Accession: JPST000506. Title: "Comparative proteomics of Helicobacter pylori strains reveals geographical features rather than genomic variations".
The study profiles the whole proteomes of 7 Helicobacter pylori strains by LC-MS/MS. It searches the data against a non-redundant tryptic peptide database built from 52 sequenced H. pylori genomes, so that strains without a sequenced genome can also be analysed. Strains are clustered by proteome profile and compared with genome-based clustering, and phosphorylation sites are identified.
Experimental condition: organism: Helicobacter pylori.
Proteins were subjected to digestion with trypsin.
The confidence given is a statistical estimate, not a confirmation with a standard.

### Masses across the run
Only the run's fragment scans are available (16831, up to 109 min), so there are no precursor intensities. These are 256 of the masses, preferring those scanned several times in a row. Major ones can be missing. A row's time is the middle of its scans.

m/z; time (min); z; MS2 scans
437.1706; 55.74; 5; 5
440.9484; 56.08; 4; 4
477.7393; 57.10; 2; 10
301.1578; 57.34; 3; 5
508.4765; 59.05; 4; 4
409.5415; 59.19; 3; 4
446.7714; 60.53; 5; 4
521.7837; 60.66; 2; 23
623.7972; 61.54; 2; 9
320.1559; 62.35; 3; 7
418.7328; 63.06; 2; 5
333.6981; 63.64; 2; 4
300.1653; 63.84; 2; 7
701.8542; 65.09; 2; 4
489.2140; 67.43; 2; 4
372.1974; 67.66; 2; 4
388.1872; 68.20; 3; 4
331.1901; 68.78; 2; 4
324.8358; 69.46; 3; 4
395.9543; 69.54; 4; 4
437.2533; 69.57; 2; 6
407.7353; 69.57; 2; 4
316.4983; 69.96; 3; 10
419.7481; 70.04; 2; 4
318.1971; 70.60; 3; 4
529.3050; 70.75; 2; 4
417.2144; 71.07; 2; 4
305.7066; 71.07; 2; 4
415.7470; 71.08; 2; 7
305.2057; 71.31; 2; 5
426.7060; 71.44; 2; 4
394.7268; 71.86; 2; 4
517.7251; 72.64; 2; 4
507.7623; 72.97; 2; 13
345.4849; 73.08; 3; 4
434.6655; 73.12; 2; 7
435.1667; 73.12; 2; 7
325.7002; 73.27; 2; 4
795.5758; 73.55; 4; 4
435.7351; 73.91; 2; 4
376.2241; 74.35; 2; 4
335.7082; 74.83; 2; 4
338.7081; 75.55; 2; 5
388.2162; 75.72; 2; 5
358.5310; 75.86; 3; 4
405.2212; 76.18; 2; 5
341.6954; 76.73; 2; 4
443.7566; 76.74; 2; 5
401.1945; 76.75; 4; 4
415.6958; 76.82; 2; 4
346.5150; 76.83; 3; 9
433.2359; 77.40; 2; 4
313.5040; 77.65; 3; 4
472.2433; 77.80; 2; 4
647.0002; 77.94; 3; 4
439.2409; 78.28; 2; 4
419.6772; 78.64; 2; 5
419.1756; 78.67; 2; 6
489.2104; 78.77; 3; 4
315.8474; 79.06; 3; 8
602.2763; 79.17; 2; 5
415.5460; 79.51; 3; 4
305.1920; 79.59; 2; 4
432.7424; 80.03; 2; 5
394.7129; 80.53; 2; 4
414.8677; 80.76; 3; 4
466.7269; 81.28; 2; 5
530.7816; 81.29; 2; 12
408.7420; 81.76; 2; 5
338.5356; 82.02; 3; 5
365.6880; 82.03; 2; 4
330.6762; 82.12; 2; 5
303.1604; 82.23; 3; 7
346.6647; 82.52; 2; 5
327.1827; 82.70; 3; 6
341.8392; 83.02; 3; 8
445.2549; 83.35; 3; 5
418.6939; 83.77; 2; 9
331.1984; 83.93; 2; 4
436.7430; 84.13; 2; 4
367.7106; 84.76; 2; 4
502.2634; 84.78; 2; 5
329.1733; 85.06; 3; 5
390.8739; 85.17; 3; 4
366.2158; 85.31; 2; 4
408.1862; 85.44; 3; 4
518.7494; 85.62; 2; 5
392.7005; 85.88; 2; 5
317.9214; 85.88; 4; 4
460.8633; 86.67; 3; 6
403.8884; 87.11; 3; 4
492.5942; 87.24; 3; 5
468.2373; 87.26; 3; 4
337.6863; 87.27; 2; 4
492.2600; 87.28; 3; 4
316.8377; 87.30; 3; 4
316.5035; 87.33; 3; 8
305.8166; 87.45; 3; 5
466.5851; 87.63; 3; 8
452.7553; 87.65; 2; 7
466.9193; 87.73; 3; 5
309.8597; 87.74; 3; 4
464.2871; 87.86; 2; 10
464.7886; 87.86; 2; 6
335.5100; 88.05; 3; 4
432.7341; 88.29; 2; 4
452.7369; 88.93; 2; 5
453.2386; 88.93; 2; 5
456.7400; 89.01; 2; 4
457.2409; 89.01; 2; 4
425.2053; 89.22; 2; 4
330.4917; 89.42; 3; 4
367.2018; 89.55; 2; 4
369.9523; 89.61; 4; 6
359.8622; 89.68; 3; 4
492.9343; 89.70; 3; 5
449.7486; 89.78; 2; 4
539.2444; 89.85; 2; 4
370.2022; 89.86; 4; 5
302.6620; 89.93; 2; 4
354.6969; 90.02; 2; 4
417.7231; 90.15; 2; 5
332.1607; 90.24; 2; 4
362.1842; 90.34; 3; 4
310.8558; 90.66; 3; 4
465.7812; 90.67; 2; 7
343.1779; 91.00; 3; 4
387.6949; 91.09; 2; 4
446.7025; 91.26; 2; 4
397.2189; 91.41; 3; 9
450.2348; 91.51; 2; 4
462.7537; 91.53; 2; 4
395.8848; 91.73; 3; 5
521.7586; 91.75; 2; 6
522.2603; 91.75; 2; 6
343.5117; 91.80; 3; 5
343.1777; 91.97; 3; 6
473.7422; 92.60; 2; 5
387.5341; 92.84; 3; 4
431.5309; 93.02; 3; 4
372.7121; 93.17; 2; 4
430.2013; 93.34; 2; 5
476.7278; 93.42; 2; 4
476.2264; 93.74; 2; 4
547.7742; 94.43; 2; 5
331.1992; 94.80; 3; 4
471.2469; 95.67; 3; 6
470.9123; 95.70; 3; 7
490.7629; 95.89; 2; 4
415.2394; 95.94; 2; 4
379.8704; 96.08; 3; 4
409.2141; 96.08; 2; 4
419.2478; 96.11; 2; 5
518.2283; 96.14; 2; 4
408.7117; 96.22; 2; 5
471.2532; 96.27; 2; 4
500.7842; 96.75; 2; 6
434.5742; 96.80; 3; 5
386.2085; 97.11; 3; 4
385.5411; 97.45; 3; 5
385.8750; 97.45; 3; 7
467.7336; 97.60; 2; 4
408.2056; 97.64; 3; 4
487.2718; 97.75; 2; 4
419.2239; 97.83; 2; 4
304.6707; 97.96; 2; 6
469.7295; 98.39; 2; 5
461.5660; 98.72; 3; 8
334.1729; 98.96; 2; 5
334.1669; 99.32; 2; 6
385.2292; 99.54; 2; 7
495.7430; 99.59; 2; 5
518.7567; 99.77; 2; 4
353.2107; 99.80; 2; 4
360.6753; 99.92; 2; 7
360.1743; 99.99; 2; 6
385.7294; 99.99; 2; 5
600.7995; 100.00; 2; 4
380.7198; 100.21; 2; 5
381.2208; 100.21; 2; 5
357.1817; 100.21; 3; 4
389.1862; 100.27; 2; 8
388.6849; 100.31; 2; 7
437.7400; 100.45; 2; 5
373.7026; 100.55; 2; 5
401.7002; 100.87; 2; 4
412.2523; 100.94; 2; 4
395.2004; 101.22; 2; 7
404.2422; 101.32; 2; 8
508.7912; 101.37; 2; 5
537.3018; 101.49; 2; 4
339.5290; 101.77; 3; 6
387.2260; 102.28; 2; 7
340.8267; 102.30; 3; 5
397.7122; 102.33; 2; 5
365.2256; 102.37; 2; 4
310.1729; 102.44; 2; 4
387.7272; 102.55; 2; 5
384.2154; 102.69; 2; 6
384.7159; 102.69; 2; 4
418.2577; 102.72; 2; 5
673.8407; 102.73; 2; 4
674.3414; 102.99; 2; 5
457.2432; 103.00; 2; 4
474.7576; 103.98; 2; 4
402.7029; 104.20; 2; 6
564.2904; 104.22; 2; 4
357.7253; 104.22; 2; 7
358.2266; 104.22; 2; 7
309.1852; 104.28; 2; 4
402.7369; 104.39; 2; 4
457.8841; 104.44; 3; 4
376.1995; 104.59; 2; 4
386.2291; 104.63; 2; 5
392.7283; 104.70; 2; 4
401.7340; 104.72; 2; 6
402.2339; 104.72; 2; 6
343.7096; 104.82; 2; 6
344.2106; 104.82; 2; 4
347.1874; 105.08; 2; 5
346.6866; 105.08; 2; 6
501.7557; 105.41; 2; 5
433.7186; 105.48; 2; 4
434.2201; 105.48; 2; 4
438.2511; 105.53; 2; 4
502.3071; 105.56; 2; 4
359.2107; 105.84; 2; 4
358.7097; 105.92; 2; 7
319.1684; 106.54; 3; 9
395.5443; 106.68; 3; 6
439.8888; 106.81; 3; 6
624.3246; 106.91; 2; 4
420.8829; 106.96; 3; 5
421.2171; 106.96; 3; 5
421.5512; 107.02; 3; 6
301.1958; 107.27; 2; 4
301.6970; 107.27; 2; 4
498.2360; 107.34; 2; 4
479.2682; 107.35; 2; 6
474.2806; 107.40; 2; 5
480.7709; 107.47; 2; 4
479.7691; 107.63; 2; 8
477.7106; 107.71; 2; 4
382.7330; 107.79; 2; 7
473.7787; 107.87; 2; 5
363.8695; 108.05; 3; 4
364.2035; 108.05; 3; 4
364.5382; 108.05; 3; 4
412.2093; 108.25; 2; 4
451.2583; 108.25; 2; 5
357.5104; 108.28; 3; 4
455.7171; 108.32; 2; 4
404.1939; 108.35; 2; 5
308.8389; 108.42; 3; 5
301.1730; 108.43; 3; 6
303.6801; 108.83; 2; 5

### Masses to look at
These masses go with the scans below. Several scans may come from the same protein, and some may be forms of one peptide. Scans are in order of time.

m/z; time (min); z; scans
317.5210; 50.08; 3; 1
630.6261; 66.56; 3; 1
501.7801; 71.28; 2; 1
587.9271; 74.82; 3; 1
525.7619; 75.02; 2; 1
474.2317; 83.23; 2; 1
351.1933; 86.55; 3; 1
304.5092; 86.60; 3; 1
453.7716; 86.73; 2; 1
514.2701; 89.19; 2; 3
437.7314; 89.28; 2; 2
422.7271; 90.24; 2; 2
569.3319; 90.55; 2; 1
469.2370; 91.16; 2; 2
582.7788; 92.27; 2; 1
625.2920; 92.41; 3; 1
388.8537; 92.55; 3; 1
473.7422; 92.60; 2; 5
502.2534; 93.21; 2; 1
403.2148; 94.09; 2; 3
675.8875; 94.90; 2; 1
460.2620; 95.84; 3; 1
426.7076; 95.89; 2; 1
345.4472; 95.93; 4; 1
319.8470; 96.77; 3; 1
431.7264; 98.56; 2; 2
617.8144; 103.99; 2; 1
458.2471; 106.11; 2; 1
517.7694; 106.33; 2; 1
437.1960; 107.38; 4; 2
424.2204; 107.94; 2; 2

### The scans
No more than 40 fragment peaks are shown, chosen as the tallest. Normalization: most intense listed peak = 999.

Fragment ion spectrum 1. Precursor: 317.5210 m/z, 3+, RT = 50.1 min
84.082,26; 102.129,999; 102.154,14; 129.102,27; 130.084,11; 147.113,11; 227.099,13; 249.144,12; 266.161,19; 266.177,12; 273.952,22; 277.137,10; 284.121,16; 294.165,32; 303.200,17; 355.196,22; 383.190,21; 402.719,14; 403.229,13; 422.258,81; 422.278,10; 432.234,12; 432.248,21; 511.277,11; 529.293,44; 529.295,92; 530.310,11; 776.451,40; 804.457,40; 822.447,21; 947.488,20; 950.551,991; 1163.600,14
Likeliest peptide: RHKPEGVK (0.90)
Ion assignments:
- 129.102: y1-H2O
- 130.084: y1-NH3
- 147.113: y1
- 266.177: a2
- 277.137: b2-NH3
- 294.165: b2
- 303.200: y3
- 402.719: b7++
- 422.258: b3
- 432.248: y4
- 511.277: y5-H2O
- 529.295: y5
- 776.451: y7-H2O
- 804.457: b7
- 950.551: p

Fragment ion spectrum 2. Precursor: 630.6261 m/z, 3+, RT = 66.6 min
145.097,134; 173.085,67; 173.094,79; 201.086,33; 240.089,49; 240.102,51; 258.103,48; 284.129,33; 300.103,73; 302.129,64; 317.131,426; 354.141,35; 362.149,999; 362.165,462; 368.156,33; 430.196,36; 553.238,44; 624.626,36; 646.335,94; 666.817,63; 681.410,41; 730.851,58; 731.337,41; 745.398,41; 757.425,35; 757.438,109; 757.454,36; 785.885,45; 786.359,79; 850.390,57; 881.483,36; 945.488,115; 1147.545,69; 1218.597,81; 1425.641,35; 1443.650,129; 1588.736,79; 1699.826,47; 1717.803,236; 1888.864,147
Likeliest peptide: TAEQQNASDAEVSHM(ox)KK (0.99)
Ion assignments:
- 145.097: a2
- 173.094: b2
- 284.129: b3-H2O
- 302.129: b3
- 430.196: b4
- 624.626: p-H2O+++
- 646.335: y5
- 666.817: y12++
- 681.410: y6-CH4SO
- 730.851: y13++
- 745.398: y6
- 785.885: y14-H2O++
- 786.359: y14-NH3++
- 850.390: y15-H2O++
- 881.483: y8-CH4SO
- 945.488: y8
- 1147.545: y10
- 1218.597: y11
- 1443.650: y13-NH3
- 1588.736: y14
- 1717.803: y15

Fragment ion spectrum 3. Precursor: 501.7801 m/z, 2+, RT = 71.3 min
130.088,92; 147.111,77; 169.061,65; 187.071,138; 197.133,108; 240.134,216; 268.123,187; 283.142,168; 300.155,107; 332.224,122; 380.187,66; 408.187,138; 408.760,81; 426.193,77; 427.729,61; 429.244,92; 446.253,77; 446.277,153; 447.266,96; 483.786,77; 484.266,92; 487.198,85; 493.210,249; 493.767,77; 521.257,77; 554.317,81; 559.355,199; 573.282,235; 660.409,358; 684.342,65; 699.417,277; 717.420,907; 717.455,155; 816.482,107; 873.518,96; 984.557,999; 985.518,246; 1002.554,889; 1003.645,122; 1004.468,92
Likeliest peptide: EGVGTINGKK (0.99)
Ion assignments:
- 130.088: y1-NH3
- 147.111: y1
- 169.061: b2-H2O
- 187.071: b2
- 332.224: y3
- 426.193: b5-H2O
- 429.244: y4-NH3
- 446.277: y4
- 559.355: y5
- 660.409: y6
- 699.417: y7-H2O
- 717.420: y7
- 816.482: y8
- 873.518: y9
- 1002.554: p

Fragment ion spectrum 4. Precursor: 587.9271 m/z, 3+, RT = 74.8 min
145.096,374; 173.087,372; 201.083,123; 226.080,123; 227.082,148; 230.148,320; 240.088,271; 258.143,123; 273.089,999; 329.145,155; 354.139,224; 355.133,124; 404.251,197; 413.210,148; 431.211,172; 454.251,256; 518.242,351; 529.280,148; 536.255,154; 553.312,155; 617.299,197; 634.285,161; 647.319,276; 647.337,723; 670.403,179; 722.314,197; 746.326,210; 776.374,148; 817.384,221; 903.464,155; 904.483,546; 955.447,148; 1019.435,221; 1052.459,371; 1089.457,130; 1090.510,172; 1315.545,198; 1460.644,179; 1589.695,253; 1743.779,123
Relative to scan 2, this peptide measures about 128.10 Da lighter. Moved by the same mass: scan 2's y5 to 518.242 (y4 here), y6 to 617.299 (y5 here), y8 to 817.384 (y7 here), y10 to 1019.435 (y9 here), y14 to 1460.644 (y13 here).
Likeliest peptide: TAEQQNASDAEVSHM(ox)K (0.90)
Ion assignments:
- 145.096: a2
- 230.148: y2-CH4SO
- 329.145: int AEQ
- 431.211: y3
- 518.242: y4
- 553.312: y5-CH4SO
- 617.299: y5
- 722.314: y13-NH3++
- 817.384: y7
- 955.447: y9-CH4SO
- 1019.435: y9
- 1315.545: y12-NH3
- 1460.644: y13
- 1589.695: y14

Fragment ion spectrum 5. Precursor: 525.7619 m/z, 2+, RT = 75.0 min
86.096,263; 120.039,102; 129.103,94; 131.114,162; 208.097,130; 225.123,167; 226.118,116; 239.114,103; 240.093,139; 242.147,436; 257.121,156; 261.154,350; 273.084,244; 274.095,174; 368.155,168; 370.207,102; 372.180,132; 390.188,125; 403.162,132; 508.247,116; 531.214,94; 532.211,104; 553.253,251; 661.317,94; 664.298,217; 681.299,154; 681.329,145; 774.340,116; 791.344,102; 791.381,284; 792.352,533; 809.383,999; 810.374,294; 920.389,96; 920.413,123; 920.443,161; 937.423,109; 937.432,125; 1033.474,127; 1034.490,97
Likeliest peptide: LQQQYENK (0.99)
Ion assignments:
- 86.096: immonium L/I
- 129.103: y1-H2O
- 225.123: b2-NH3
- 242.147: b2
- 257.121: int QQ
- 261.154: y2
- 370.207: b3
- 372.180: y3-H2O
- 553.253: y4
- 661.317: b5
- 664.298: y5-NH3
- 681.329: y5
- 791.381: y6-H2O
- 792.352: y6-NH3
- 809.383: y6
- 920.413: y7-NH3
- 937.432: y7

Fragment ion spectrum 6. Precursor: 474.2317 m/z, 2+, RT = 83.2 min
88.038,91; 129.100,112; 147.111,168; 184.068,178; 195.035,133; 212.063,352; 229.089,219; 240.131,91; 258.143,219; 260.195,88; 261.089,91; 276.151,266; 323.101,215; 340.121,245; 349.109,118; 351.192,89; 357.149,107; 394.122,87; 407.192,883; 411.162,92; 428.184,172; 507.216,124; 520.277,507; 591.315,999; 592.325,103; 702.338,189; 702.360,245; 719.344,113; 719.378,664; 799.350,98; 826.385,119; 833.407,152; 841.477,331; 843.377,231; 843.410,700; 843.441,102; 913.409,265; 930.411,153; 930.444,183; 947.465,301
Likeliest peptide: NNQAIMEK (0.99)
Ion assignments:
- 129.100: y1-H2O
- 147.111: y1
- 212.063: b2-NH3
- 229.089: b2
- 258.143: y2-H2O
- 261.089: int ME
- 276.151: y2
- 340.121: b3-NH3
- 351.192: y6-H2O++
- 357.149: b3
- 407.192: y3
- 411.162: b4-NH3
- 428.184: b4
- 520.277: y4
- 591.315: y5
- 702.360: y6-NH3
- 719.378: y6
- 833.407: y7

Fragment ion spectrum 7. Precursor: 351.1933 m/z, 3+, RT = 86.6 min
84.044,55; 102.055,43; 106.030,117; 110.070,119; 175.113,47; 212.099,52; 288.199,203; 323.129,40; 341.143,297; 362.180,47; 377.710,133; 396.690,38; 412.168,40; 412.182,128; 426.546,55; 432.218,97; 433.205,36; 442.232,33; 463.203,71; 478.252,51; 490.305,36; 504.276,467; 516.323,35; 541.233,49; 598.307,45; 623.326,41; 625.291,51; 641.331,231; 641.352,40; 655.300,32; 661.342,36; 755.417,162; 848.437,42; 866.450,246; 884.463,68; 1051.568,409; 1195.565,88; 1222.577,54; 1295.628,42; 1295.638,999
Likeliest peptide: HSTHVVMLK (0.90)
Ion assignments:
- 110.070: immonium H
- 396.690: b7++
- 463.203: b4
- 490.305: y4
- 661.342: b6
- 1051.568: p

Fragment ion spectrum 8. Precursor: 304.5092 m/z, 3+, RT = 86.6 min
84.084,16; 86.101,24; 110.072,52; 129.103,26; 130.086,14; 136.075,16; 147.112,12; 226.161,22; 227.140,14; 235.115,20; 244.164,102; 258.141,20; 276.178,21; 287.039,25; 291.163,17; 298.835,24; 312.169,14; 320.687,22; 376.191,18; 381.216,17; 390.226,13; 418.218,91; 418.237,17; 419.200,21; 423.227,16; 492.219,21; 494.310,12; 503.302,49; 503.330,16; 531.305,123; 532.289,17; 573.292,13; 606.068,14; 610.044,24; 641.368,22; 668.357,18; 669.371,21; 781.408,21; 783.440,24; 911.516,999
Likeliest peptide: RFNLHPK (0.98)
Ion assignments:
- 110.072: immonium H
- 130.086: y1-NH3
- 147.112: y1
- 227.140: y2-NH3
- 244.164: y2
- 276.178: a2
- 298.835: p-NH3+++
- 390.226: a3
- 418.218: b3
- 494.310: y4
- 531.305: b4
- 668.357: b5
- 911.516: p

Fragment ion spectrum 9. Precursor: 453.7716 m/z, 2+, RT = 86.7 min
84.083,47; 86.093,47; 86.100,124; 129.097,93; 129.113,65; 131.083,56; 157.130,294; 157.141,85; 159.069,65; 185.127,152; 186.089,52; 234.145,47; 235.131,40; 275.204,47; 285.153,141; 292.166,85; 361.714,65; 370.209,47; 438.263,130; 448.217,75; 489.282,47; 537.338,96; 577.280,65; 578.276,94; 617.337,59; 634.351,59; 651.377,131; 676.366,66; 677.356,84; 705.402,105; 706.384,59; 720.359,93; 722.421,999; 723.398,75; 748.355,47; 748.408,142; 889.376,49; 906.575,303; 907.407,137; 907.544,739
Likeliest peptide: AIANVYKK (0.99)
Ion assignments:
- 157.130: a2
- 185.127: b2
- 275.204: y2
- 285.153: int ANV
- 292.166: int YK
- 361.714: y6++
- 370.209: b4
- 438.263: y3
- 448.217: int ANVY
- 537.338: y4
- 634.351: y5-NH3
- 651.377: y5
- 705.402: y6-NH3
- 722.421: y6

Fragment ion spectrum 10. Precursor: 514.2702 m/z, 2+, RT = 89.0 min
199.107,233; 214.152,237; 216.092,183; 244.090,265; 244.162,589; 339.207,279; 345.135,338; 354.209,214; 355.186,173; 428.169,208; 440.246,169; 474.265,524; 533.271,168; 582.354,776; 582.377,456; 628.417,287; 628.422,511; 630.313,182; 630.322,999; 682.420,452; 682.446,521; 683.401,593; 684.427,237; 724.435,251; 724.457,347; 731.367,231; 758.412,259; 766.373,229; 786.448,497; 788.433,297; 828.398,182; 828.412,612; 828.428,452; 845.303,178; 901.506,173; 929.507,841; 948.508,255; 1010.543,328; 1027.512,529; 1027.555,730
Likeliest peptide: TN(deam)QTPIQPK (0.35)
Ion assignments:
- 244.162: y2
- 345.135: b3
- 582.354: y5
- 683.401: y6
- 766.373: b7-H2O

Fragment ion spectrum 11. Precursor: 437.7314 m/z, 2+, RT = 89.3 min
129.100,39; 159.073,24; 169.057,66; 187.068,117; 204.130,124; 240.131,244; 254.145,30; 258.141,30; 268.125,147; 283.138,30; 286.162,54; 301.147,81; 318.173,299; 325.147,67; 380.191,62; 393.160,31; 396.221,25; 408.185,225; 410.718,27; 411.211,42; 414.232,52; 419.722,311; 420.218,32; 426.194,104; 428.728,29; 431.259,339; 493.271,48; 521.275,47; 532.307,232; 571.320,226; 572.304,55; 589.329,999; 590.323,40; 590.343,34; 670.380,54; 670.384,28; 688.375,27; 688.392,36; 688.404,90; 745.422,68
Relative to scan 3, the neutral mass is about 128.10 Da lighter. Shared peaks include that scan's b2. Shifted by that mass: scan 3's y4 to 318.173 (y3 here), y5 to 431.259 (y4 here), y6 to 532.307 (y5 here), y7 to 589.329 (y6 here), y9 to 745.422 (y8 here).
Likeliest peptide: EGVGTINGK (0.99)
Ion assignments:
- 129.100: y1-H2O
- 159.073: a2
- 187.068: b2
- 258.141: a3
- 268.125: b3-H2O
- 286.162: y6-H2O++
- 301.147: y3-NH3
- 318.173: y3
- 325.147: b4-H2O
- 414.232: y4-NH3
- 426.194: b5-H2O
- 428.728: p-H2O++
- 431.259: y4
- 532.307: y5
- 571.320: y6-H2O
- 572.304: y6-NH3
- 589.329: y6
- 670.384: y7-H2O
- 688.404: y7
- 745.422: y8

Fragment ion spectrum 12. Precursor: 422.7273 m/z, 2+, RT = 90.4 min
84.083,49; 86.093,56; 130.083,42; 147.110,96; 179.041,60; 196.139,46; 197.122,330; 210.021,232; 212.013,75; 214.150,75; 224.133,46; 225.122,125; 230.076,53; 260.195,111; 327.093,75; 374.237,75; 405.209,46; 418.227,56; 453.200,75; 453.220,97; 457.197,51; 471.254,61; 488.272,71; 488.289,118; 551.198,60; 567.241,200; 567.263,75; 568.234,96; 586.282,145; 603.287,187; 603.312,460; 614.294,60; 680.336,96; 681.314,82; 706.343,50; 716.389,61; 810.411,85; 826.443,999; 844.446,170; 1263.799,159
Likeliest peptide: QLDNNLK (0.98)
Ion assignments:
- 86.093: immonium L/I
- 130.083: y1-NH3
- 147.110: y1
- 214.150: a2
- 225.122: b2-NH3
- 260.195: y2
- 374.237: y3
- 453.200: b4-H2O
- 471.254: y4-NH3
- 488.289: y4
- 567.241: b5-H2O
- 568.234: b5-NH3
- 586.282: y5-NH3
- 603.312: y5
- 680.336: b6-H2O
- 681.314: b6-NH3
- 716.389: y6
- 844.446: p

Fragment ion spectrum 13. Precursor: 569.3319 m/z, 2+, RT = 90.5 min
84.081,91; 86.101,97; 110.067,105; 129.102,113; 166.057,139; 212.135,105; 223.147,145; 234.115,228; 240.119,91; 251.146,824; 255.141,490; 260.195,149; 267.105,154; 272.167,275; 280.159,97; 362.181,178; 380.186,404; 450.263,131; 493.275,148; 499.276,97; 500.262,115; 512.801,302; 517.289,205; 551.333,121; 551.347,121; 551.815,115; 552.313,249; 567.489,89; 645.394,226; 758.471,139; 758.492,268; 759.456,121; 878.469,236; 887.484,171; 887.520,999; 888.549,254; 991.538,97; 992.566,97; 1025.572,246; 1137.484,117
Likeliest peptide: LHEIKQELK (0.99)
Ion assignments:
- 84.081: immonium K-NH3
- 129.102: y1-H2O
- 251.146: b2
- 260.195: y2
- 267.105: int HE
- 362.181: b3-H2O
- 380.186: b3
- 493.275: b4
- 499.276: y4-H2O
- 500.262: y4-NH3
- 512.801: y8++
- 517.289: y4
- 645.394: y5
- 758.471: y6
- 878.469: b7
- 887.520: y7
- 991.538: b8

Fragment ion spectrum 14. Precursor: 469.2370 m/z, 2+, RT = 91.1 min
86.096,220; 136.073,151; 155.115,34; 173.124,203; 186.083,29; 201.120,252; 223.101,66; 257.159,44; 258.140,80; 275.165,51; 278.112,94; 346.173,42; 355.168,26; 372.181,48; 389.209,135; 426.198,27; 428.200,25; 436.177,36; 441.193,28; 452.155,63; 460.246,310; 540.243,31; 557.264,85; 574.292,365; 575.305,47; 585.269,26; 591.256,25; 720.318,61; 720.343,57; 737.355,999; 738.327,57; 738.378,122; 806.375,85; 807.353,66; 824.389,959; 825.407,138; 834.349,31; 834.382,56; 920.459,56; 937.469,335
Likeliest peptide: LSYNANQK (0.99)
Ion assignments:
- 86.096: immonium L/I
- 136.073: immonium Y
- 201.120: b2
- 257.159: y2-H2O
- 258.140: y2-NH3
- 275.165: y2
- 278.112: int YN
- 346.173: b3-H2O
- 372.181: y3-NH3
- 389.209: y3
- 436.177: int SYNA
- 460.246: y4
- 557.264: y5-NH3
- 574.292: y5
- 720.343: y6-NH3
- 737.355: y6
- 806.375: y7-H2O
- 807.353: y7-NH3
- 824.389: y7
- 937.469: p

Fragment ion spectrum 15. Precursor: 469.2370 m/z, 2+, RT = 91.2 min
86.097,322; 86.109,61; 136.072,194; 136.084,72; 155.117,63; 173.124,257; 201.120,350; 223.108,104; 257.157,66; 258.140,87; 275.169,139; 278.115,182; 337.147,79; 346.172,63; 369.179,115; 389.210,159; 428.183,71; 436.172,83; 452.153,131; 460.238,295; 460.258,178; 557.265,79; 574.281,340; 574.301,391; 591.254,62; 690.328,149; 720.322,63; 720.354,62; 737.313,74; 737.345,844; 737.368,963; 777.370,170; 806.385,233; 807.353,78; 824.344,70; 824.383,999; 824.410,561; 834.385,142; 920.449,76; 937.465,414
Same precursor as scan 14 and at about the same time. Shared peaks include scan 14's b2, y2, y3, y4, y5, y6 and y7.
Likeliest peptide: LSYNANQK (0.99)
Ion assignments:
- 86.097: immonium L/I
- 136.072: immonium Y
- 173.124: a2
- 201.120: b2
- 257.157: y2-H2O
- 258.140: y2-NH3
- 275.169: y2
- 346.172: b3-H2O
- 369.179: y6++
- 389.210: y3
- 428.183: int NANQ
- 460.238: p-H2O++
- 460.258: y4
- 557.265: y5-NH3
- 574.301: y5
- 720.322: y6-NH3
- 737.368: y6
- 806.385: y7-H2O
- 807.353: y7-NH3
- 824.383: y7
- 937.465: p

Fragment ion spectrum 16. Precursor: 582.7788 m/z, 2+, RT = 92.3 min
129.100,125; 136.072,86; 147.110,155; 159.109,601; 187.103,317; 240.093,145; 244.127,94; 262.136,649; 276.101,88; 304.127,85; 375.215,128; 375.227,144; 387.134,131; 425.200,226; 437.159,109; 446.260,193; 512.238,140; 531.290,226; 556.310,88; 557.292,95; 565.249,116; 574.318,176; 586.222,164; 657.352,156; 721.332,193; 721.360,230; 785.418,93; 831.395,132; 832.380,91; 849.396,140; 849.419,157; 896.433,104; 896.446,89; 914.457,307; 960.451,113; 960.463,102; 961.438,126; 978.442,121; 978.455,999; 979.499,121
Likeliest peptide: SVEQM(ox)QALDK (0.99)
Ion assignments:
- 244.127: y2-H2O
- 262.136: y2
- 276.101: int QM(ox)
- 375.227: y3
- 446.260: y4
- 556.310: y5-H2O
- 557.292: y5-NH3
- 574.318: y5
- 657.352: y6-CH4SO
- 721.360: y6
- 785.418: y7-CH4SO
- 831.395: y7-H2O
- 832.380: y7-NH3
- 849.419: y7
- 914.457: y8-CH4SO
- 960.451: y8-H2O
- 961.438: y8-NH3
- 978.455: y8

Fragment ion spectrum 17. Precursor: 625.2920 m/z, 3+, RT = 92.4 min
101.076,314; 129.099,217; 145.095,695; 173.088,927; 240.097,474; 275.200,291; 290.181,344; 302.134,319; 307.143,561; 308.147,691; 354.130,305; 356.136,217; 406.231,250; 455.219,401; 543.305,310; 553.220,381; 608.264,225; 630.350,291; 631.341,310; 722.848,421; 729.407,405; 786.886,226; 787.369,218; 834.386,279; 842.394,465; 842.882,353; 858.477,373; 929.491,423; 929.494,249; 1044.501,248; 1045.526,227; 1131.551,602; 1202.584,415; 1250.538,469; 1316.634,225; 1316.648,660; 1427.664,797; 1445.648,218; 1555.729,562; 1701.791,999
Compared with scan 2, the neutral mass is about 16.00 Da lighter. Recurring here: scan 2's b3. Moved by the same mass, divided by the ion's charge: that scan's y6 to 729.407, y8 to 929.491, y10 to 1131.551, y11 to 1202.584, y13++ to 722.848.
Likeliest peptide: TAEQQNASDAEVSHMKK (0.99)
Ion assignments:
- 145.095: a2
- 302.134: b3
- 543.305: y4
- 630.350: y5
- 722.848: y13++
- 729.407: y6
- 786.886: y14++
- 842.394: y15-H2O++
- 842.882: y15-NH3++
- 929.491: y8
- 1044.501: y9
- 1131.551: y10
- 1202.584: y11
- 1316.634: y12
- 1427.664: y13-NH3
- 1555.729: y14-NH3
- 1701.791: y15

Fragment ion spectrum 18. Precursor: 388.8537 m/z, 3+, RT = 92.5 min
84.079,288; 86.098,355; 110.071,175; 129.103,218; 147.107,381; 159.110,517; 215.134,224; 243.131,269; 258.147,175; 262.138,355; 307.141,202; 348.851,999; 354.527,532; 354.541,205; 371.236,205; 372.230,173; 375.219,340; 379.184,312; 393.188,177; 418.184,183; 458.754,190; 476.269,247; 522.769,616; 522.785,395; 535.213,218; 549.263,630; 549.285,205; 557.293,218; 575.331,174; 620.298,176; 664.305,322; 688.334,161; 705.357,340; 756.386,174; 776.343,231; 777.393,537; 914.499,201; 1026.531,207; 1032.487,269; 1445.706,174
Likeliest peptide: SVEQM(ox)QALDK (0.60)
Ion assignments:
- 86.098: immonium L/I
- 129.103: y1-H2O
- 159.110: a2
- 262.138: y2
- 375.219: y3
- 557.293: y5-NH3

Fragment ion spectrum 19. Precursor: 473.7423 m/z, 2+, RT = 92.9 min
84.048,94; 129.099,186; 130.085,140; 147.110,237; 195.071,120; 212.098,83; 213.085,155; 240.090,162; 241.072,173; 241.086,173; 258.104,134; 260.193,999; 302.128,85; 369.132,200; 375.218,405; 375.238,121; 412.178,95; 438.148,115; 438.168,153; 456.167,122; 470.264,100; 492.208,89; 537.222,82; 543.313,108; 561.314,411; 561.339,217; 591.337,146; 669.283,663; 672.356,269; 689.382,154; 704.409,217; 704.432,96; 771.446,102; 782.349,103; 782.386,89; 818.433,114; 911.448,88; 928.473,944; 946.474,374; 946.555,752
Likeliest peptide: QEQSVDIK (0.99)
Ion assignments:
- 129.099: y1-H2O
- 130.085: y1-NH3
- 147.110: y1
- 240.090: b2-H2O
- 258.104: b2
- 260.193: y2
- 302.128: int SVD
- 369.132: b3-NH3
- 375.218: y3
- 456.167: b4-NH3
- 561.314: y5
- 782.349: b7-H2O
- 946.474: p

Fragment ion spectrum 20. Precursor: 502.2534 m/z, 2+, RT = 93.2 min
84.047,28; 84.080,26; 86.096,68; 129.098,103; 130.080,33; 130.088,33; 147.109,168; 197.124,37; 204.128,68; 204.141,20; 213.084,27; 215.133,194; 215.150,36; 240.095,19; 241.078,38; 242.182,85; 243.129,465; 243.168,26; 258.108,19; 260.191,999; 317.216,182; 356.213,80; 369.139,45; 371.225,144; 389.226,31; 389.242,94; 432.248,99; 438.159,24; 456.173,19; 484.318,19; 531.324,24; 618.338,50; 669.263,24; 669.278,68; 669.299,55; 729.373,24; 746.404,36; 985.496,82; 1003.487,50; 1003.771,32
Likeliest peptide: QEQSVD(cam)IK (0.35)
Ion assignments:
- 84.080: immonium K-NH3
- 86.096: immonium L/I
- 130.088: y1-NH3
- 240.095: b2-H2O
- 241.078: b2-NH3
- 243.168: y2-NH3
- 258.108: b2
- 369.139: b3-NH3
- 432.248: y3
- 456.173: b4-NH3
- 531.324: y4
- 618.338: y5
- 729.373: y6-NH3
- 746.404: y6

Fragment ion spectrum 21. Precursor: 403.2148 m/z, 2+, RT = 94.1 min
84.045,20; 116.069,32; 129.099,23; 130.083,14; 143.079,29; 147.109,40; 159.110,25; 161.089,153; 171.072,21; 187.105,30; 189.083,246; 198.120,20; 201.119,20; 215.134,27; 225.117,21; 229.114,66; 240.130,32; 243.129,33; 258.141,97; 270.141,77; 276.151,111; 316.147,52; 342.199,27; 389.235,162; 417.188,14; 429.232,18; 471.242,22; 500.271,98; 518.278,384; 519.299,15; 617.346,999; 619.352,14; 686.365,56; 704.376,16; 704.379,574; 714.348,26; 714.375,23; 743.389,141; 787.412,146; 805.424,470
Likeliest peptide: TSVEIEK (0.99)
Ion assignments:
- 84.045: immonium E-H2O
- 130.083: y1-NH3
- 147.109: y1
- 159.110: int SV-CO
- 161.089: a2
- 171.072: b2-H2O
- 187.105: int SV
- 189.083: b2
- 229.114: int VE
- 258.141: y2-H2O
- 270.141: b3-H2O
- 276.151: y2
- 316.147: int SVE
- 342.199: int VEI
- 389.235: y3
- 417.188: b4
- 429.232: int SVEI
- 471.242: int VEIE
- 500.271: y4-H2O
- 518.278: y4
- 617.346: y5
- 686.365: y6-H2O
- 704.379: y6
- 805.424: p

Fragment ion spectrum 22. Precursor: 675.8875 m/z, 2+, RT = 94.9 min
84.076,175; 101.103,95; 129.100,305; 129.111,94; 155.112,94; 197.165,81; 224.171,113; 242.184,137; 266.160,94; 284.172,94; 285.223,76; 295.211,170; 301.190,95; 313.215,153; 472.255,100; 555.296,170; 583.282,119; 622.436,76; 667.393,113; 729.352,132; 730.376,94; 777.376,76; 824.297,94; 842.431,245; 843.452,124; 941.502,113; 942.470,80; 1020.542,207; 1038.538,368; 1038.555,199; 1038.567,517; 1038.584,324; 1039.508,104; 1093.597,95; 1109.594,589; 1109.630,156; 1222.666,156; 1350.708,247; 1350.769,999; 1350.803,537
Likeliest peptide: KIAPVIEQTSHK (0.99)
Ion assignments:
- 242.184: b2
- 266.160: y2-H2O
- 284.172: y2
- 285.223: a3
- 295.211: b3-H2O
- 472.255: y4
- 555.296: y10++
- 583.282: y5-NH3
- 622.436: b6
- 729.352: y6
- 842.431: y7
- 941.502: y8
- 1020.542: y9-H2O
- 1038.555: y9
- 1109.594: y10
- 1222.666: y11
- 1350.769: p

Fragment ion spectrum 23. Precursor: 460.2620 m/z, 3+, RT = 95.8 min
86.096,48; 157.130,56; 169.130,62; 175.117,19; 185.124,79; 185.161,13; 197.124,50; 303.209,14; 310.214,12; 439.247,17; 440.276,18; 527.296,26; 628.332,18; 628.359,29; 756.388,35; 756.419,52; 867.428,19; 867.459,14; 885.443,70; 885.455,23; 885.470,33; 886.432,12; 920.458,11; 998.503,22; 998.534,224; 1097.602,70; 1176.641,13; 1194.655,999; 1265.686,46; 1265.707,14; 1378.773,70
Likeliest peptide: IAPVIEQTSHKR (0.99)
Ion assignments:
- 86.096: immonium L/I
- 175.117: y1
- 303.209: y2
- 310.214: int PVI
- 440.276: y3
- 527.296: y4
- 628.359: y5
- 756.419: y6
- 867.428: y7-H2O
- 885.455: y7
- 998.534: y8
- 1097.602: y9
- 1176.641: y10-H2O
- 1194.655: y10
- 1265.686: y11
- 1378.773: p

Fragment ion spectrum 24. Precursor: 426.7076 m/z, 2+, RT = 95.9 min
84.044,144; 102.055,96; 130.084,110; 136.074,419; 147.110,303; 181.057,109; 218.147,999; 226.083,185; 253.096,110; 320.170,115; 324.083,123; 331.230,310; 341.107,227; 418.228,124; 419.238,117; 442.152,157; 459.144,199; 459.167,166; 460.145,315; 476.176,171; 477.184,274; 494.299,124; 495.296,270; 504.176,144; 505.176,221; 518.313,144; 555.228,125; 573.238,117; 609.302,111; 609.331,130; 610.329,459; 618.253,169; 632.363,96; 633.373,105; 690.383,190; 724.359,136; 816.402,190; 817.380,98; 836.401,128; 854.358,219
Likeliest peptide: ENDYIAK (0.90)
Ion assignments:
- 84.044: immonium E-H2O
- 102.055: a1
- 130.084: y1-NH3
- 136.074: immonium Y
- 147.110: y1
- 218.147: y2
- 226.083: b2-H2O
- 331.230: y3
- 341.107: b3-H2O
- 494.299: y4
- 504.176: b4-H2O
- 609.331: y5

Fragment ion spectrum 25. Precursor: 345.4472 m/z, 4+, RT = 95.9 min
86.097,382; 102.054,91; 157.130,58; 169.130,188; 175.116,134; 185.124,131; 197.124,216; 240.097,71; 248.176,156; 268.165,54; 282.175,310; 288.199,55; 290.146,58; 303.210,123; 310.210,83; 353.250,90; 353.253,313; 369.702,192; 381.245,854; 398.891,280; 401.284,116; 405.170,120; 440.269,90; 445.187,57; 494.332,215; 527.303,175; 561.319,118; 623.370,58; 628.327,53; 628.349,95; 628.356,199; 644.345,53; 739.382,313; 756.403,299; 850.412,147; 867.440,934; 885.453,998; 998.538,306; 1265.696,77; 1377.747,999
The same neutral mass as scan 23, at another charge and at about the same time. Shared peaks include that scan's y2, y3, y4, y5, y6, y7, y8 and y11.
Likeliest peptide: IAPVIEQTSHKR (0.99)
Ion assignments:
- 86.097: immonium L/I
- 102.054: immonium E
- 175.116: y1
- 268.165: int APV
- 303.210: y2
- 310.210: int PVI
- 353.253: a4
- 369.702: y6-H2O++
- 381.245: b4
- 398.891: y10+++
- 440.269: y3
- 494.332: b5
- 527.303: y4
- 623.370: b6
- 628.356: y5
- 739.382: y6-NH3
- 756.403: y6
- 867.440: y7-H2O
- 885.453: y7
- 998.538: y8
- 1265.696: y11

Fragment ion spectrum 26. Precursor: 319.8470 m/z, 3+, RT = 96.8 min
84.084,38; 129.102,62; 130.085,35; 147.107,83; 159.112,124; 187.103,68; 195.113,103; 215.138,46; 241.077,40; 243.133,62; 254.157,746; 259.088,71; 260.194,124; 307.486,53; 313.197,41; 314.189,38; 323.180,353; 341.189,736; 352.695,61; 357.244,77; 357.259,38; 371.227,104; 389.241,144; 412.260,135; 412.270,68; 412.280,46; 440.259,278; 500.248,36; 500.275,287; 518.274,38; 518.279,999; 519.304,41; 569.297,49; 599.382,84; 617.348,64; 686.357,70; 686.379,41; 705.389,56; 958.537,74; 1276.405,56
Likeliest peptide: RPSVEEIK (0.99)
Ion assignments:
- 129.102: y1-H2O
- 130.085: y1-NH3
- 215.138: int EI-CO
- 243.133: int EI
- 254.157: b2
- 260.194: y2
- 313.197: a3
- 323.180: b3-H2O
- 341.189: b3
- 352.695: y6++
- 371.227: y3-H2O
- 389.241: y3
- 440.259: b4
- 500.275: y4-H2O
- 518.279: y4
- 569.297: b5
- 617.348: y5
- 686.379: y6-H2O

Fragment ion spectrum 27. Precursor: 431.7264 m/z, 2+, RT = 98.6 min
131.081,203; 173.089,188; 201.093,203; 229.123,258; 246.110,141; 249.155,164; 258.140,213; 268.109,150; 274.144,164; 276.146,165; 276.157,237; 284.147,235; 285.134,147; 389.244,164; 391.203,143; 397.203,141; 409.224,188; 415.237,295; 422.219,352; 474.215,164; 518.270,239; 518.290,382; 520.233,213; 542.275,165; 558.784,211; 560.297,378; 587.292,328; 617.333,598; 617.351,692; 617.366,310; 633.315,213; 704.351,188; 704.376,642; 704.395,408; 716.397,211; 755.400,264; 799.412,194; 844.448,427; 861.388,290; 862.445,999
Against scan 21, this peptide measures about 57.02 Da heavier. Shared peaks include scan 21's y2, y3, y4, y5 and y6. Shifted by that mass: scan 21's b2 to 246.110, b4 to 474.215.
Likeliest peptide: (cam)-TSVEIEK (0.80)
Ion assignments:
- 131.081: a1
- 246.110: b2
- 276.157: y2
- 389.244: y3
- 474.215: b4
- 518.290: y4
- 587.292: b5
- 617.351: y5
- 704.376: y6

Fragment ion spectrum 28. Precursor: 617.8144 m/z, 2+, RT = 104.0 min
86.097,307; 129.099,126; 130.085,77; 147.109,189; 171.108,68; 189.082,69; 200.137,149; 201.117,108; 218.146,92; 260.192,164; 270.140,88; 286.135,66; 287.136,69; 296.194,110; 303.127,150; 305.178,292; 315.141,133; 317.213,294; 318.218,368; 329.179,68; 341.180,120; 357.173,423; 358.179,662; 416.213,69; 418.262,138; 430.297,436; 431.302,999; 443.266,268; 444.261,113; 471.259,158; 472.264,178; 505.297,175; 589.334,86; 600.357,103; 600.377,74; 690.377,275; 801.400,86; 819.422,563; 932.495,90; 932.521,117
Likeliest peptide: TSNIETSNQIK (0.99)
Ion assignments:
- 86.097: immonium L/I
- 130.085: y1-NH3
- 260.192: y2
- 303.127: b3
- 357.173: int NIE
- 416.213: b4
- 589.334: y5
- 690.377: y6
- 801.400: y7-H2O
- 819.422: y7
- 932.495: y8

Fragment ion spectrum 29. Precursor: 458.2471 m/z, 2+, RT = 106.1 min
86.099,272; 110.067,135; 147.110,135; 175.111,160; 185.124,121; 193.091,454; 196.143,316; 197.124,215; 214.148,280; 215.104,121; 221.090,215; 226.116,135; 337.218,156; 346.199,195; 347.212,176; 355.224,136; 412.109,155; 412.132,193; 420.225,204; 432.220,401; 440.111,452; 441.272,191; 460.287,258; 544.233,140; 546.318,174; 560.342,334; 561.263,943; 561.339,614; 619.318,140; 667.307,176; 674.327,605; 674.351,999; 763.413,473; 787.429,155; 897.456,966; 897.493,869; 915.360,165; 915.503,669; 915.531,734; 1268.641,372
Likeliest peptide: QILEQER (0.85)
Ion assignments:
- 86.099: immonium L/I
- 337.218: b3-H2O
- 432.220: y3
- 544.233: y4-NH3
- 561.263: y4
- 674.351: y5
- 787.429: y6

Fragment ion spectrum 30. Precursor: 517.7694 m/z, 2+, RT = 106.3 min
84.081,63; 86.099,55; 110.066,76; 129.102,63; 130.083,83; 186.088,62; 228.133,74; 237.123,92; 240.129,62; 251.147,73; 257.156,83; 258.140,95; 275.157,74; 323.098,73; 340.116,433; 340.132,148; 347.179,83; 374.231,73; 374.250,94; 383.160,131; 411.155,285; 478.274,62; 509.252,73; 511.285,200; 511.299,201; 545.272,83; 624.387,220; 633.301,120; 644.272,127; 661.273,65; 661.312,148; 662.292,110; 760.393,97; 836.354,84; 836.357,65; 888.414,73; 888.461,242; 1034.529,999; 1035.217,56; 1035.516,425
Likeliest peptide: (pyro)-QNNALHVQK (0.90)
Ion assignments:
- 84.081: immonium K-NH3
- 86.099: immonium L/I
- 129.102: y1-H2O
- 258.140: y2-NH3
- 323.098: b3-NH3
- 411.155: b4
- 478.274: int LHVQ
- 509.252: p-NH3++
- 511.299: y4
- 624.387: y5
- 644.272: b6-NH3
- 661.312: b6

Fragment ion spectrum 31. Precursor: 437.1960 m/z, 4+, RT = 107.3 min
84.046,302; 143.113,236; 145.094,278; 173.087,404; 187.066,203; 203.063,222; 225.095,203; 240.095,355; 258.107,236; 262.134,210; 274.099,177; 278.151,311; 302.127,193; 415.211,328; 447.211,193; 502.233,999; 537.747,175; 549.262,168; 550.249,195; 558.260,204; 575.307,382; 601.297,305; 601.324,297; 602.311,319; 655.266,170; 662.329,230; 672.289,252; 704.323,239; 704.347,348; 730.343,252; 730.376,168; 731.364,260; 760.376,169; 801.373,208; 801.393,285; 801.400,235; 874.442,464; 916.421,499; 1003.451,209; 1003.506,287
Against scan 4, the neutral mass is about 16.00 Da lighter. Moved by the same mass: scan 4's y3 to 415.211, y7 to 801.393, y9 to 1003.451.
Likeliest peptide: TAEQQNASDAEVSHMK (0.99)
Ion assignments:
- 278.151: y2
- 415.211: y3
- 502.233: y9++
- 537.747: y10++
- 558.260: b5
- 601.324: y5
- 655.266: b6-NH3
- 672.289: b6
- 730.343: y6
- 801.393: y7
- 916.421: y8
- 1003.451: y9

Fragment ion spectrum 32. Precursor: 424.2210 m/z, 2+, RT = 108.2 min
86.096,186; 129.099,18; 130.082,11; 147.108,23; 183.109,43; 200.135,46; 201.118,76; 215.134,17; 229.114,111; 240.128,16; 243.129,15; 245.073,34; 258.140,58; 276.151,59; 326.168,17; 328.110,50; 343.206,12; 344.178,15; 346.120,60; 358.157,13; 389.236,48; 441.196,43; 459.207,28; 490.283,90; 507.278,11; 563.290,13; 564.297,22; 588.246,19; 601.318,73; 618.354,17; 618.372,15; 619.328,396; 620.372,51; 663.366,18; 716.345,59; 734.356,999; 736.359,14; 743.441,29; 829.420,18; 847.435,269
Likeliest peptide: IDETLEK (0.98)
Ion assignments:
- 86.096: immonium L/I
- 201.118: a2
- 229.114: b2
- 245.073: int DE
- 258.140: y2-H2O
- 276.151: y2
- 326.168: int ETL-H2O
- 328.110: int DET-H2O
- 344.178: int ETL
- 346.120: int DET
- 358.157: b3
- 389.236: y3
- 441.196: b4-H2O
- 459.207: b4
- 490.283: y4
- 601.318: y5-H2O
- 619.328: y5
- 716.345: y6-H2O
- 734.356: y6
- 847.435: p

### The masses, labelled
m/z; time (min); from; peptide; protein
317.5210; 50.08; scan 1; RHKPEGVK; bamD
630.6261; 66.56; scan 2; TAEQQNASDAEVSHM(ox)KK; DUF465 domain-containing protein (A0A024C2Q9)
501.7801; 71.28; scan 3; EGVGTINGKK; Beta sliding clamp (A0A4Y4XE32)
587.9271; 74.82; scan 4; TAEQQNASDAEVSHM(ox)K; DUF465 domain-containing protein (A0A024C2Q9)
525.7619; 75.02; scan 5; LQQQYENK; rny
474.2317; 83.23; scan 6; NNQAIMEK; DUF342 domain-containing protein (A0A7K1P1X4)
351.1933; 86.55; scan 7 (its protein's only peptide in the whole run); HSTHVVMLK; HP_0888 (or a close relative) (rests on one peptide)
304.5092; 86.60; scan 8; RFNLHPK; pcm
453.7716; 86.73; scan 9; AIANVYKK; bamD
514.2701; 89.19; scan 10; TN(deam)QTPIQPK (only a guess); Protein of uncharacterized function (DUF874) (A0A377IQD7), if the peptide is right
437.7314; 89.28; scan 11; EGVGTINGK; Beta sliding clamp (A0A4Y4XE32)
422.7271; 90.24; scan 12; QLDNNLK; cdh
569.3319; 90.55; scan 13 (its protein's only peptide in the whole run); LHEIKQELK; RNA-binding protein KhpB N-terminal domain-containing protein (A0AAD1G4L4) (rests on one peptide)
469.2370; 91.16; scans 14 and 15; LSYNANQK; hslU
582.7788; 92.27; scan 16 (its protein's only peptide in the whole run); SVEQM(ox)QALDK; adk (rests on one peptide)
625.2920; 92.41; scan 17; TAEQQNASDAEVSHMKK; DUF465 domain-containing protein (A0A024C2Q9)
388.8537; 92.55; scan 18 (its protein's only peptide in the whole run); SVEQM(ox)QALDK (uncertain); adk, if the peptide is right (rests on one peptide)
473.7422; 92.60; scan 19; QEQSVDIK; rpsI
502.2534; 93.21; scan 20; QEQSVD(cam)IK (only a guess); rpsI, if the peptide is right
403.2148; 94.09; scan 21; TSVEIEK; Beta sliding clamp (A0A4Y4XE32)
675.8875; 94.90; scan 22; KIAPVIEQTSHK; Beta sliding clamp (A0A4Y4XE32)
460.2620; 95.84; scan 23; IAPVIEQTSHKR; Beta sliding clamp (A0A4Y4XE32)
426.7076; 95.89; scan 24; ENDYIAK; DUF342 domain-containing protein (A0A7K1P1X4)
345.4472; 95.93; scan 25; IAPVIEQTSHKR; Beta sliding clamp (A0A4Y4XE32)
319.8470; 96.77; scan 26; RPSVEEIK; NADH-quinone oxidoreductase subunit G (A0A7K1P0K7)
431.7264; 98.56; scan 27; (cam)-TSVEIEK (uncertain); Beta sliding clamp (A0A4Y4XE32), if the peptide is right
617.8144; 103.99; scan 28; TSNIETSNQIK; a variant or close relative of Protein of uncharacterized function (DUF874) (A0A377IQD7)
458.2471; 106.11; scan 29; QILEQER; rny
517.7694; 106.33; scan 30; (pyro)-QNNALHVQK; a variant or close relative of pcm
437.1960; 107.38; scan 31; TAEQQNASDAEVSHMK; DUF465 domain-containing protein (A0A024C2Q9)
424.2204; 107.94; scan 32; IDETLEK; bamD

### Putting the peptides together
- Scans 1, 9 and 32: 3 peptides of Outer membrane protein assembly factor BamD (bamD, O25930). These scans cover residues 175-190 and 196-202 of its 220 residues.
- Scans 2, 4, 17 and 31: 2 peptides of DUF465 domain-containing protein (AA973_05620, A0A024C2Q9). These scans cover residues 35-51 of its 76 residues.
- Scans 3, 11, 21, 22, 23 and 25: 5 peptides of Beta sliding clamp (B0X64_10510, A0A4Y4XE32). These scans cover residues 65-74, 140-152 and 302-308 of its 374 residues. Scan 27 may belong here too.
- Scans 5 and 29: 2 peptides of Ribonuclease Y (rny, Q9ZL83). These scans cover residues 71-78 and 123-129 of its 529 residues.
- Scans 6 and 24: 2 peptides of DUF342 domain-containing protein (F7218_07645, A0A7K1P1X4). These scans cover residues 209-215 and 489-496 of its 614 residues.
- Scans 8 and 30: 2 peptides of Protein-L-isoaspartate O-methyltransferase (pcm, P56133) or of its close relatives.